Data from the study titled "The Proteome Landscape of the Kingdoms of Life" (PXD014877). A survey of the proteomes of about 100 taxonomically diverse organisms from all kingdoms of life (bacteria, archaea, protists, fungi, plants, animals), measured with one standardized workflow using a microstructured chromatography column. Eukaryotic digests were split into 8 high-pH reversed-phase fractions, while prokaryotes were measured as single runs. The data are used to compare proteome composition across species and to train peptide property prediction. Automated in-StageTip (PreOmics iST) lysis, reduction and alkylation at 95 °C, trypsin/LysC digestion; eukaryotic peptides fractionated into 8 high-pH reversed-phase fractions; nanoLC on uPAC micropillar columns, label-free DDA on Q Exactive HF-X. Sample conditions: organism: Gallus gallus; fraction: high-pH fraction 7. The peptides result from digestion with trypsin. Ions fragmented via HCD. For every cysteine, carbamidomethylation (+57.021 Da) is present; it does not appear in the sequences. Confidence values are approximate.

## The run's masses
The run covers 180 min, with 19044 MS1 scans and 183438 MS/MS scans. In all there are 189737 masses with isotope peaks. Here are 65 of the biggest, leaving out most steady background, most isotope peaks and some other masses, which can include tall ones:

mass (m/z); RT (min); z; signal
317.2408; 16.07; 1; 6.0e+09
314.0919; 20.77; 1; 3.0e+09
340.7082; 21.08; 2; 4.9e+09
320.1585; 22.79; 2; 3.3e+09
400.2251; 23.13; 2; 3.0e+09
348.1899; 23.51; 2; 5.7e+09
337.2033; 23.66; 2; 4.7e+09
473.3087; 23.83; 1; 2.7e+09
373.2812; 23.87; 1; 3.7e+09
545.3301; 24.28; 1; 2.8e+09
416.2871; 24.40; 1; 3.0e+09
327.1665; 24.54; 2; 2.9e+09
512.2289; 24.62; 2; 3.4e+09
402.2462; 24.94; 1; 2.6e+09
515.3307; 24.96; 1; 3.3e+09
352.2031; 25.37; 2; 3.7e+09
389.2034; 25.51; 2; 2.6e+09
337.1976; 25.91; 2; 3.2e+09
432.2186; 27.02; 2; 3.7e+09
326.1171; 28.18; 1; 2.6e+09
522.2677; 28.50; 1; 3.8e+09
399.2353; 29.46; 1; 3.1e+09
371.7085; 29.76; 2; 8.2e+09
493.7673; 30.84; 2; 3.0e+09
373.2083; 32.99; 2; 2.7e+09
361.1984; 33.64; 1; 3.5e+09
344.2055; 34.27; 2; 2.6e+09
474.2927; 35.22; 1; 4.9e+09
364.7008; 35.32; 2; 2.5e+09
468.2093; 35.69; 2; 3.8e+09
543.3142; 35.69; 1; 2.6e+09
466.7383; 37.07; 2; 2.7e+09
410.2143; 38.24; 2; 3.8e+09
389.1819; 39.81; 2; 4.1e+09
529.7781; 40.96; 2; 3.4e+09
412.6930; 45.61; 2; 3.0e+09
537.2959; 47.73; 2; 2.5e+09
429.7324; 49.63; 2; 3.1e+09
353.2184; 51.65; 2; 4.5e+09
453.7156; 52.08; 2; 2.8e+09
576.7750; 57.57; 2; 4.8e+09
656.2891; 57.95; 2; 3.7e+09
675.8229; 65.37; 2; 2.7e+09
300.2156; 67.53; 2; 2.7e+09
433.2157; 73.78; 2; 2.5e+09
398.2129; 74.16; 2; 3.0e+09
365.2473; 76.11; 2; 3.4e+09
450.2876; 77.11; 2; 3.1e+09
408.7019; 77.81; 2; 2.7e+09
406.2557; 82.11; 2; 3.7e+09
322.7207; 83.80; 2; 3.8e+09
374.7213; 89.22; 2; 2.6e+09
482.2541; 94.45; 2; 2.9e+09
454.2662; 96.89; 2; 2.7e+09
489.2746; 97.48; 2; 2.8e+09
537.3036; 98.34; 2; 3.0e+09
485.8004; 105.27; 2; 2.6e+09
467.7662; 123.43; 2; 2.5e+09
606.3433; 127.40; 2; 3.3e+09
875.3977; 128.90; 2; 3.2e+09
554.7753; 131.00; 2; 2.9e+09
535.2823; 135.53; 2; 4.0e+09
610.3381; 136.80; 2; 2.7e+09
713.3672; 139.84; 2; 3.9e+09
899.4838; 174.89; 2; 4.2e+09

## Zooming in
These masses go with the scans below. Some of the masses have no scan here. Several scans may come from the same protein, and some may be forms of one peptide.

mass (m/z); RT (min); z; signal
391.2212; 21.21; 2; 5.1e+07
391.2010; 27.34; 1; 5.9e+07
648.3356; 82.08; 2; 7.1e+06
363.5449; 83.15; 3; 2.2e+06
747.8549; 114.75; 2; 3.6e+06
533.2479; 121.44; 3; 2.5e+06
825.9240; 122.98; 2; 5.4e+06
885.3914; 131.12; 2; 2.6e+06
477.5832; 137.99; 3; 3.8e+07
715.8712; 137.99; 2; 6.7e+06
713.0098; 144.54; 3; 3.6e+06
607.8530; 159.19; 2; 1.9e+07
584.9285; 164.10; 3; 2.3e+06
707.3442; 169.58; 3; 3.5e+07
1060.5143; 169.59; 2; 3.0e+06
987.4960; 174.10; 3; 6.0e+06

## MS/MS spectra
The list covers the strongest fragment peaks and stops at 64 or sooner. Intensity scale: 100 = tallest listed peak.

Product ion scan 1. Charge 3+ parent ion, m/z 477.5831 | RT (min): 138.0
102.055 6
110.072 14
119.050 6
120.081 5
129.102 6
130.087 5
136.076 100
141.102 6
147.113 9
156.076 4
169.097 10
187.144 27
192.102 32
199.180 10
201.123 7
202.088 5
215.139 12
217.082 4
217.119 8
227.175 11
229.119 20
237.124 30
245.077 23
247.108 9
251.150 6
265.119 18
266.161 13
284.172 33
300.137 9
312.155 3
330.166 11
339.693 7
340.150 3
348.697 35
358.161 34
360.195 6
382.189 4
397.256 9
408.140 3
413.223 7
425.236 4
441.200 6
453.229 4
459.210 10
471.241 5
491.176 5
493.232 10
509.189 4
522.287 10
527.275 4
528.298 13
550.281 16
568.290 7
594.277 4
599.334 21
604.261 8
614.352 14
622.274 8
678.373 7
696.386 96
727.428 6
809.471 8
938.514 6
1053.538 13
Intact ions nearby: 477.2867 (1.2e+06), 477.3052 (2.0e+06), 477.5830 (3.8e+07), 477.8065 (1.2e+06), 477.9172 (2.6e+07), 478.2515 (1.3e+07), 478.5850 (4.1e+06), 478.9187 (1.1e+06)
Best match: YTLDELPAMLHK (0.99)
Source protein: Lysine-specific demethylase 5C (KDM5C, P41229, Homo sapiens)
Peak assignments: imm. Y (136.08); y6 (696.39); y6(2+) (348.70); internal LDE (358.16); y2 (284.17); a2 (237.12); internal TL-CO (187.14); internal DE (245.08); y5 (599.33); internal LD (229.12); b2 (265.12); internal PAMLH (550.28); imm. H (110.07); y9 (1053.54); y4 (528.30); y2-H2O (266.16); internal TL (215.14); internal TLD (330.17); internal TLDE (459.21); b4 (493.23); internal PA (169.10); y3 (397.26); y1 (147.11); b2-H2O (247.11); internal PAM (300.14); b5-H2O (604.26); b5 (622.27); y7 (809.47); internal LD-CO (201.12); internal LPAM (413.22); b3-H2O (360.20); imm. E (102.06); internal PA-CO (141.10); internal LH (251.15); y8 (938.51); y1-H2O (129.10); y1-NH3 (130.09); internal DE-CO (217.08); a5 (594.28); y9(2+) (527.28); internal MLH (382.19); internal AMLH (453.23); internal TLD-H2O (312.16); internal LDE-H2O (340.15)

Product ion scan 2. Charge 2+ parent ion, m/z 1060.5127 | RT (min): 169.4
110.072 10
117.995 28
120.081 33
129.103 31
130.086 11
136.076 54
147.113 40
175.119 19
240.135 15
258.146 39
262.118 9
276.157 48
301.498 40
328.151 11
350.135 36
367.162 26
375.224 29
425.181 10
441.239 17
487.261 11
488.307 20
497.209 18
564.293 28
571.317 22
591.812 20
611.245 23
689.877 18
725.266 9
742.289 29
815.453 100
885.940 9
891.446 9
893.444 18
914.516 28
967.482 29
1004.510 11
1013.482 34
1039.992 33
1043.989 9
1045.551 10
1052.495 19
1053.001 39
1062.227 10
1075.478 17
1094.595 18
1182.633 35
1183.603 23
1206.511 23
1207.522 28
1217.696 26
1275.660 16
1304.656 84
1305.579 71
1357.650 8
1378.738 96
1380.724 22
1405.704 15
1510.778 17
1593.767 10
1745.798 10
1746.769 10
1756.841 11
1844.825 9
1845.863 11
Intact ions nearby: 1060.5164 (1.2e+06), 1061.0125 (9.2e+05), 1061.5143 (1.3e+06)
Best match: ADYFNMPVHMVPTELVEK (0.99)
Source protein: Lysine-specific demethylase 5C (KDM5C, P41229, Homo sapiens)
Peak assignments: y7 (815.45); y12 (1378.74); b11 (1305.58); imm. Y (136.08); y2 (276.16); y1 (147.11); y2-H2O (258.15); b3 (350.14); y10 (1182.63); imm. F (120.08); y1-H2O (129.10); b6 (742.29); y3 (375.22); y16(2+) (967.48); y8 (914.52); b10 isotope (1207.52); internal PVHMV (564.29); b5 (611.25); b10 (1206.51); y10(2+) (591.81); y4 (488.31); y12(2+) (689.88); b4 (497.21); b9 (1075.48); internal PTE (328.15); y1-NH3 (130.09); internal YFN (425.18); y9 (1045.55); b15 (1745.80); imm. H (110.07); b6-NH3 (725.27); internal FN (262.12); y15(2+) (885.94)

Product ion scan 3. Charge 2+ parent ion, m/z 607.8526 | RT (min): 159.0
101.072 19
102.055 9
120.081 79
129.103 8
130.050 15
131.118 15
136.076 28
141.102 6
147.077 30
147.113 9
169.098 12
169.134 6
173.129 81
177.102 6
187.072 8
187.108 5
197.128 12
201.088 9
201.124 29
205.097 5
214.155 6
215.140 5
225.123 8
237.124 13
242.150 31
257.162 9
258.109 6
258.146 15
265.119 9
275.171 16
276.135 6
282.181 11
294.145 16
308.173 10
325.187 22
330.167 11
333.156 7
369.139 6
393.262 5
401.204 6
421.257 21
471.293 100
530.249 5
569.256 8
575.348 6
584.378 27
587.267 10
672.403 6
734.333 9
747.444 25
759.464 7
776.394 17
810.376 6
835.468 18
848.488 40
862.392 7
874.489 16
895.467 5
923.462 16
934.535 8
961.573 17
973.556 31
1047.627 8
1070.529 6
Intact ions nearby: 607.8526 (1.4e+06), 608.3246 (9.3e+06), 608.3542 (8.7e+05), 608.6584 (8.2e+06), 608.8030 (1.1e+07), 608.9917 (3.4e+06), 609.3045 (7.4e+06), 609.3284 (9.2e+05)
Best match: LQVDALIDTVK (0.85)
Peak assignments: b2 (242.15); y9 (973.56); imm. Q (101.07); y8 (874.49); y1 (147.11); b2-NH3 (225.12); y1-H2O (129.10); y7 (759.46); a2 (214.16)

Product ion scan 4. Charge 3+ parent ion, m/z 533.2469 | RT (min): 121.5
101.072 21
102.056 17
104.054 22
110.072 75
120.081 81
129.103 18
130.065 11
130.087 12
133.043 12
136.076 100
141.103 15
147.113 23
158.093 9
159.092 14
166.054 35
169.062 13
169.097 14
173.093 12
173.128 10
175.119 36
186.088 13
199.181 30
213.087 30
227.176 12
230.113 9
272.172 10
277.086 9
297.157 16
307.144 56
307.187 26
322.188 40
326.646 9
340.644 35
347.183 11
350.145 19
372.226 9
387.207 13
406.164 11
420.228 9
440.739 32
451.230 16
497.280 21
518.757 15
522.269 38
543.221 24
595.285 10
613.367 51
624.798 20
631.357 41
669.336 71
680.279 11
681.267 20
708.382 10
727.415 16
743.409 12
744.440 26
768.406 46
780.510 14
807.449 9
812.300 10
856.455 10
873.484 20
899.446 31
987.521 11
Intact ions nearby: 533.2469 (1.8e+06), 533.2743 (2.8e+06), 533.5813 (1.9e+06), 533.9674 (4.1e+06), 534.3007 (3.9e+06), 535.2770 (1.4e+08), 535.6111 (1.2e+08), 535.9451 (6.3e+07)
Best match: QGYPDHMVFAEFR with an M+1 precursor (0.99)
Source protein: Myosin motor domain-containing protein (A0A8V1AK17)
Peak assignments: imm. Y (136.08); imm. F (120.08); imm. H (110.07); y5 (669.34); y6 (768.41); y2 (322.19); y4 (522.27); y1 (175.12); b6-H2O(2+) (340.64); y7 (899.45); internal PD (213.09); b5-H2O (543.22); imm. M (104.05); a1 (101.07); y10(2+) (624.80); b6-NH3 (681.27); internal PDH (350.15); imm. E (102.06); y3 (451.23); y8(2+) (518.76); b2 (186.09); b2-NH3 (169.06); b6-H2O (680.28); b7-H2O(2+) (406.16); b7-NH3 (812.30); a2 (158.09)

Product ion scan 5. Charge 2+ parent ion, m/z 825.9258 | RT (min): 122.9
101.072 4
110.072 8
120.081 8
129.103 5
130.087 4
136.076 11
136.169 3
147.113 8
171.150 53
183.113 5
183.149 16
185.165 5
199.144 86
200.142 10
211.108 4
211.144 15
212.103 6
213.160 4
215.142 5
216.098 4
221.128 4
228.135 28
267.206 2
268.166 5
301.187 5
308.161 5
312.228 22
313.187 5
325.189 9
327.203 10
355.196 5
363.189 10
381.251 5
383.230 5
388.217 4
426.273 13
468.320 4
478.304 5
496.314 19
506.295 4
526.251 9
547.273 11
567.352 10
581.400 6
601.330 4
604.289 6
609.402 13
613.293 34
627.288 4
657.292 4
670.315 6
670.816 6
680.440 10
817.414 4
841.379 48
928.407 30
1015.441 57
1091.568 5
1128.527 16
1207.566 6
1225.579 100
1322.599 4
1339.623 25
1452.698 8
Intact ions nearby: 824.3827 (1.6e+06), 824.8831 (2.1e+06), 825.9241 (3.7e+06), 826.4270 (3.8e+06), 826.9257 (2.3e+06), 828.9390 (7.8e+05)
Best match: VVINPLSSPSMYSEK (0.99)
Source protein: Myosin motor domain-containing protein (A0A8V1AK17)
Peak assignments: y11 (1225.58); b2 (199.14); y9 (1015.44); a2 (171.15); y7 (841.38); y11(2+) (613.29); y8 (928.41); internal IN (228.14); y12 (1339.62); b3 (312.23); y10 (1128.53); internal PL-CO (183.15); internal PL (211.14); b4 (426.27); imm. Y (136.08); internal IN-CO (200.14); internal VIN (327.20); y3 (363.19); internal INP (325.19); y4 (526.25); y13 (1452.70); y1 (147.11); y11-H2O(2+) (604.29); y11-H2O (1207.57); internal NP (212.10); y12(2+) isotope (670.82); y12(2+) (670.32); internal VI-CO (185.17); y1-H2O (129.10); y1-NH3 (130.09); precursor-NH3(2+) (817.41); y5 (657.29); y12-NH3 (1322.60); internal VI (213.16); b5-NH3 (506.30)

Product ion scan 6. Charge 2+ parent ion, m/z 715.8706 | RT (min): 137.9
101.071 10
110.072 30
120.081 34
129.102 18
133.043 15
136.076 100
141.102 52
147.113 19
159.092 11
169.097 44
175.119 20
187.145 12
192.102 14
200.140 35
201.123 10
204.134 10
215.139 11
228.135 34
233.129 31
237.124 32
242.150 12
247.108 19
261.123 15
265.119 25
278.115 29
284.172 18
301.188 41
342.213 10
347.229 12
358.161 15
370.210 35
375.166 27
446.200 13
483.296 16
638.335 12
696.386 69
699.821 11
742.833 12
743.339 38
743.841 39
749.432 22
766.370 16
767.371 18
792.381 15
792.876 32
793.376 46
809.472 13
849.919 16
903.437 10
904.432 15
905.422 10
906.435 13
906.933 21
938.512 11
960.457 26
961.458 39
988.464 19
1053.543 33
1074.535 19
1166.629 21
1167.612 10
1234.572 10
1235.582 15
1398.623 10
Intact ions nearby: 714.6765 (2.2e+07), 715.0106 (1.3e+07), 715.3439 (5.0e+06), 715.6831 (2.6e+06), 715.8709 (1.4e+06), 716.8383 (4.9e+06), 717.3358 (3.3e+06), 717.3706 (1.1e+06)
The same neutral mass as scan 1, at another charge and at about the same time. Shared peaks include that scan's b2, y1, y2, y6, y7, y8 and y9.
Best match: YTLDELPAMLHK (0.99)
Source protein: Lysine-specific demethylase 5C (KDM5C, P41229, Homo sapiens)
Peak assignments: imm. Y (136.08); y6 (696.39); y9 (1053.54); a2 (237.12); imm. H (110.07); b2 (265.12); y10 (1166.63); y1 (147.11); b2-H2O (247.11); y2 (284.17); y1-H2O (129.10); internal LDE (358.16); y7 (809.47); y8 (938.51); b8 (903.44)

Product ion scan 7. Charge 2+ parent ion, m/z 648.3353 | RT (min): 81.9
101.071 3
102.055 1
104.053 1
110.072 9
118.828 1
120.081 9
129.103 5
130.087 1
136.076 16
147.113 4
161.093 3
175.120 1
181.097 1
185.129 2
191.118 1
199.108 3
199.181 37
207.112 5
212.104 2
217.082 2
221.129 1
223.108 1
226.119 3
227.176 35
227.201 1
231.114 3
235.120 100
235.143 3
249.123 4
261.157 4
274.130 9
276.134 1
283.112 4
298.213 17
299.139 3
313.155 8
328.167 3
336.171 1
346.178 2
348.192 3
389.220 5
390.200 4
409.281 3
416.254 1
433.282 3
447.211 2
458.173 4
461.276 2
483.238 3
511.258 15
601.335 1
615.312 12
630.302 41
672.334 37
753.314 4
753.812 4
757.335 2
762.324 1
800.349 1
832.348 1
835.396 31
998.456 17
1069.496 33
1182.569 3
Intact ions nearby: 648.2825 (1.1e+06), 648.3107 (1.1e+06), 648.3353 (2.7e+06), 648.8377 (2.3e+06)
Best match: LLAYYGPQEGGK (0.99)
Source protein: Myosin motor domain-containing protein (A0A8V1AK17)
Peak assignments: a2 (199.18); y7 (672.33); b2 (227.18); y10 (1069.50); y8 (835.40); y9 (998.46); b3 (298.21); imm. Y (136.08); internal LAYY (511.26); y6 (615.31); y1-H2O (129.10); y1 (147.11); y3 (261.16); y4 (390.20); imm. Q (101.07); internal LAY (348.19); a4 (433.28); internal PQ (226.12); y11 (1182.57); internal LA (185.13); b4 (461.28); imm. E (102.06); y1-NH3 (130.09)

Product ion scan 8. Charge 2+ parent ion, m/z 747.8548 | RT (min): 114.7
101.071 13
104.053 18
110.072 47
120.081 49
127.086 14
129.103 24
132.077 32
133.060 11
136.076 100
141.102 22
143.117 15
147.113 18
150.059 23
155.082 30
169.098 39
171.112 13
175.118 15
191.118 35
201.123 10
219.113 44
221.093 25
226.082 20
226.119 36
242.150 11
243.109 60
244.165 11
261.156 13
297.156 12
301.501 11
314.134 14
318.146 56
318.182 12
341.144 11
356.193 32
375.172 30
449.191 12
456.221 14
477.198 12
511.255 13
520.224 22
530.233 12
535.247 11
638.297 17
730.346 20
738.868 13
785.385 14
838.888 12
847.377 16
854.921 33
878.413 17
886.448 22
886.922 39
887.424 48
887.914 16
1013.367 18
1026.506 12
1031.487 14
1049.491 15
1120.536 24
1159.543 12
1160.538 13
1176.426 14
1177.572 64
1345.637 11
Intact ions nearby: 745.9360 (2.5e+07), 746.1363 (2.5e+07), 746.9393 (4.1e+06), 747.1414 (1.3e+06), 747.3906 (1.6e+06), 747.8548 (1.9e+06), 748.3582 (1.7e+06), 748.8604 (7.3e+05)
Best match: YGSNLIHTYAGPAM (0.99)
Source protein: Myosin motor domain-containing protein (A0A8V1AK17)
Peak assignments: imm. Y (136.08); b11 (1177.57); y3 (318.15); imm. H (110.07); internal AGP (226.12); y4 (375.17); b2 (221.09); b10 (1120.54); y1 (150.06); b8 (886.45); imm. M (104.05); y8 (847.38); b9 (1049.49); b9-H2O (1031.49); b7 (785.39); b11-NH3 (1160.54); internal AGPA (297.16); b11-H2O (1159.54); b13 (1345.64); b5 (535.25)

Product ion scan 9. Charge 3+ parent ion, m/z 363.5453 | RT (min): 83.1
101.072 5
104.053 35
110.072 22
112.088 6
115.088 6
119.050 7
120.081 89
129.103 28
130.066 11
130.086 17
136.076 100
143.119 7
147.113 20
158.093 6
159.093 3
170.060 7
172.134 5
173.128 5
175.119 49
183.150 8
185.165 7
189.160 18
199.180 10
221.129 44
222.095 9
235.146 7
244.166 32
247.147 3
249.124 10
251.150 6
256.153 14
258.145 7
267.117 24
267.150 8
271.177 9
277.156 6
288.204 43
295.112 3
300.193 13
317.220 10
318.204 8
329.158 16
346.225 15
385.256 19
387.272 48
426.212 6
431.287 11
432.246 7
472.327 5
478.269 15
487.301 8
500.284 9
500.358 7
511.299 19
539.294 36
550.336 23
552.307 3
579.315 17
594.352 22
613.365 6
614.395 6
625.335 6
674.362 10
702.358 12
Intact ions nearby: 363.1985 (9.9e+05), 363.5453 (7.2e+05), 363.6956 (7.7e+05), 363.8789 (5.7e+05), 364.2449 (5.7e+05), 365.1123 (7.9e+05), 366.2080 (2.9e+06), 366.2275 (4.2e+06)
Best match: DGRPLYVLR (0.99)
Source protein: SEC14-like protein 1 (SEC14L1, Q92503, Homo sapiens)
Peak assignments: imm. Y (136.08); y1 (175.12); y3 (387.27); y2 (288.20); b5 (539.29); y4 (550.34); a5 (511.30); b3 (329.16); b6 (702.36); a6 (674.36); y2-NH3 (271.18); y8(2+) (487.30); b4 (426.21); y1-NH3 (158.09); imm. R-NH3 (112.09)

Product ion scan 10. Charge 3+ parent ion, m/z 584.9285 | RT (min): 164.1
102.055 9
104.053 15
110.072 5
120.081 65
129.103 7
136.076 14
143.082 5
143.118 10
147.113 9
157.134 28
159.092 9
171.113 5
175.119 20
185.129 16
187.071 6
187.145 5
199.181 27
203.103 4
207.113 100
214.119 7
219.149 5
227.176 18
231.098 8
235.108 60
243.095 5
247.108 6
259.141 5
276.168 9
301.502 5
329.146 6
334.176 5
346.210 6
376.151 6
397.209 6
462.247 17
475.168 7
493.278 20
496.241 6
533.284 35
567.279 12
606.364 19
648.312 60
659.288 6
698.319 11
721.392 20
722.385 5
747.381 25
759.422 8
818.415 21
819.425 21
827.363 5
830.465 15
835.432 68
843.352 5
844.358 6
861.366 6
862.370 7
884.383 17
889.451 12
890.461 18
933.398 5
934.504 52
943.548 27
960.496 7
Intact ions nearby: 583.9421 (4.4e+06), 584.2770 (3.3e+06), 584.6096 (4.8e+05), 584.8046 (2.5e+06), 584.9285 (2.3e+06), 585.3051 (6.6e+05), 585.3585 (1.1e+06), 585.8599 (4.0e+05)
Best match: EYTLQSFGEMADSFK (0.90)
Source protein: Lysine-specific demethylase 5C (KDM5C, P41229, Homo sapiens) (or a close relative)
Peak assignments: imm. F (120.08); y8 (884.38); imm. M (104.05); imm. Y (136.08); y5 (567.28); y6 (698.32); a1 (102.06); y1 (147.11); y1-H2O (129.10); y4 (496.24); b3-H2O (376.15); y7 (827.36)

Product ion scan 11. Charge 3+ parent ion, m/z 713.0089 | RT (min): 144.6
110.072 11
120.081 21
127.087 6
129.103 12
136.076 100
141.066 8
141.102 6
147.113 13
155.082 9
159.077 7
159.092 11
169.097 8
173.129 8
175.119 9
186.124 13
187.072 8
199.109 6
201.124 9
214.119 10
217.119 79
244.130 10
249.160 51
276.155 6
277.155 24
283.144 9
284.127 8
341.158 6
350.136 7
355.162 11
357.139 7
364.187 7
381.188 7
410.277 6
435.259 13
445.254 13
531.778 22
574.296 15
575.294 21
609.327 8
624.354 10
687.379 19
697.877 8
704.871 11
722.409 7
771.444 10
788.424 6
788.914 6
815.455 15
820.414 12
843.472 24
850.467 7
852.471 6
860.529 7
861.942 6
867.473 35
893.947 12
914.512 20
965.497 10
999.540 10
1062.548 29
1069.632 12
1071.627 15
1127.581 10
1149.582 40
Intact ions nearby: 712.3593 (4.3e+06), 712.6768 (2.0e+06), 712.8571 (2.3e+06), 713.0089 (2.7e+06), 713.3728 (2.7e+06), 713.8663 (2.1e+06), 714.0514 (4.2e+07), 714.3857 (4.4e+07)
Best match: ADYFNMPVHM(ox)VPTELVEK with an M+1 precursor (0.65); or ADYFNM(ox)PVHMVPTELVEK with an M+1 precursor (0.05)
Too few site-determining ions to place the modification firmly.
Source protein: Lysine-specific demethylase 5C (KDM5C, P41229, Homo sapiens), if the peptide is right
Peak assignments, assuming the first: imm. Y (136.08); imm. F (120.08); y8 (914.51); y7 (815.46); y1 (147.11); y1-H2O (129.10); y15(2+) (893.95); y14(2+) (820.41); imm. H (110.07); b2 (187.07); y12(2+) (697.88); b3 (350.14); a2 (159.08); y2 (276.16)

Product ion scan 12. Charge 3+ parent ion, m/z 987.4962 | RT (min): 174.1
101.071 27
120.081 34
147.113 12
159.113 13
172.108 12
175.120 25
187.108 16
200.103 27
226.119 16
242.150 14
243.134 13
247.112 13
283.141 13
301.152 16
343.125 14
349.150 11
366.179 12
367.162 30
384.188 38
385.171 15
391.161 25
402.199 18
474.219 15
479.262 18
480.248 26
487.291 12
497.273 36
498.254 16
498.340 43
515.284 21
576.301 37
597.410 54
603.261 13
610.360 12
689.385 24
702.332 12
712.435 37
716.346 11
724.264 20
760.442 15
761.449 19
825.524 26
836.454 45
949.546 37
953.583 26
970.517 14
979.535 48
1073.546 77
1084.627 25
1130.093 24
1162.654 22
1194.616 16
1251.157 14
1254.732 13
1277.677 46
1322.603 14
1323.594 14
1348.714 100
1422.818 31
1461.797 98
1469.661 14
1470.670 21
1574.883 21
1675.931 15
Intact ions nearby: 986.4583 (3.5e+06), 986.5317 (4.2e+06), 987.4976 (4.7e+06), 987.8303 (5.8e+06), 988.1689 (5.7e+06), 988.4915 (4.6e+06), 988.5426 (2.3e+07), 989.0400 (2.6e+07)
Best match: VSGSELELPAEHCEPAGLMQLDVPLLR (0.99)
Source protein: Myosin motor domain-containing protein (A0A8V1AK17)
Peak assignments: y19(2+) (1073.55); y5 (597.41); y4 (498.34); y6 (712.44); y13 (1422.82); imm. Q (101.07); y8 (953.58); y7 (825.52); y9 (1084.63); y1 (175.12); y20(2+) (1130.09); y21(2+) (1194.62); b3-H2O (226.12); b2 (187.11); y22(2+) (1251.16); internal AGL (242.15); y11 (1254.73); a2 (159.11); b7 (702.33)

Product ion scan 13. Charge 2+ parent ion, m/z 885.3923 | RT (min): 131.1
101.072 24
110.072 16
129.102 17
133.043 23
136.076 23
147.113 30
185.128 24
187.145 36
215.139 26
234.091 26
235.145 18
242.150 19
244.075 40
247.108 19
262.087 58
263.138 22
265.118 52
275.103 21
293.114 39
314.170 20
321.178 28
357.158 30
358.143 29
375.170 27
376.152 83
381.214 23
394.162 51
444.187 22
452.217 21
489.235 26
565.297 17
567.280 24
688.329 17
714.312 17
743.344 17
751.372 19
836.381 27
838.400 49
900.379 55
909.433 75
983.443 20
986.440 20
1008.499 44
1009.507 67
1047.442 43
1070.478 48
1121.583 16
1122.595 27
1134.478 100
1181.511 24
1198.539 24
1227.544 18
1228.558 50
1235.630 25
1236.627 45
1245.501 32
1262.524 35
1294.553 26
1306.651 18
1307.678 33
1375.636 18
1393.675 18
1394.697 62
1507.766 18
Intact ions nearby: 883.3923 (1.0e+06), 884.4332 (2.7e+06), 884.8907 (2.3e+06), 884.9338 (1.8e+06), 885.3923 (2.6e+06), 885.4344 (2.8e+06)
Best match: EYTLQSFGEM(ox)ADSFK with an M+1 precursor (0.99)
Source protein: Lysine-specific demethylase 5C (KDM5C, P41229, Homo sapiens) (or a close relative)
Peak assignments: y10 (1134.48); b3-H2O (376.15); y8 (900.38); a2 (265.12); b3 (394.16); y10-CH4SO (1070.48); y9 (1047.44); b2 (293.11); y11-NH3 (1245.50); y1 (147.11); y8-CH4SO (836.38); b4-H2O (489.24); imm. Q (101.07); y5 (567.28); y11-CH4SO (1198.54); imm. Y (136.08); y3 (381.21); b2-H2O (275.10); y9-CH4SO (983.44); y1-H2O (129.10); y6 (714.31)

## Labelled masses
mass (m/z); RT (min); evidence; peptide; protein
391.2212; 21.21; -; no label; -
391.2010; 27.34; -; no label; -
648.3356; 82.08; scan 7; LLAYYGPQEGGK; Myosin motor domain-containing protein (A0A8V1AK17)
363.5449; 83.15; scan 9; DGRPLYVLR; SEC14L1
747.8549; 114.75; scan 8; YGSNLIHTYAGPAM; Myosin motor domain-containing protein (A0A8V1AK17)
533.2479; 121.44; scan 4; QGYPDHMVFAEFR with an M+1 precursor; Myosin motor domain-containing protein (A0A8V1AK17)
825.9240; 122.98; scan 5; VVINPLSSPSMYSEK; Myosin motor domain-containing protein (A0A8V1AK17)
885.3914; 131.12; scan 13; EYTLQSFGEM(ox)ADSFK with an M+1 precursor; KDM5C (or a close relative)
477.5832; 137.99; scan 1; YTLDELPAMLHK; KDM5C
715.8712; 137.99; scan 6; YTLDELPAMLHK; KDM5C
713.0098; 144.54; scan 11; ADYFNMPVHM(ox)VPTELVEK with an M+1 precursor (uncertain); KDM5C, if the peptide is right
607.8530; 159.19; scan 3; LQVDALIDTVK; -
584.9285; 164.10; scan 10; EYTLQSFGEMADSFK; KDM5C (or a close relative)
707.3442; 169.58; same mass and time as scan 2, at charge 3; ADYFNMPVHMVPTELVEK; KDM5C
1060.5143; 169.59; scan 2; ADYFNMPVHMVPTELVEK; KDM5C
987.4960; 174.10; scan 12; VSGSELELPAEHCEPAGLMQLDVPLLR; Myosin motor domain-containing protein (A0A8V1AK17)

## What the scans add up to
- Scans 1, 2, 6, 10 and 13: 3 peptides of Lysine-specific demethylase 5C (KDM5C, P41229, Homo sapiens). These scans cover residues 391-423 and 751-762 of its 1560 residues. 1 of the peptides could also come from a close relative. Scan 11 may belong here too.
- Scans 4, 5, 7, 8 and 12: 5 peptides of Myosin motor domain-containing protein (A0A8V1AK17). These scans cover residues 8-36, 465-476, 630-656 and 673-685 of its 728 residues.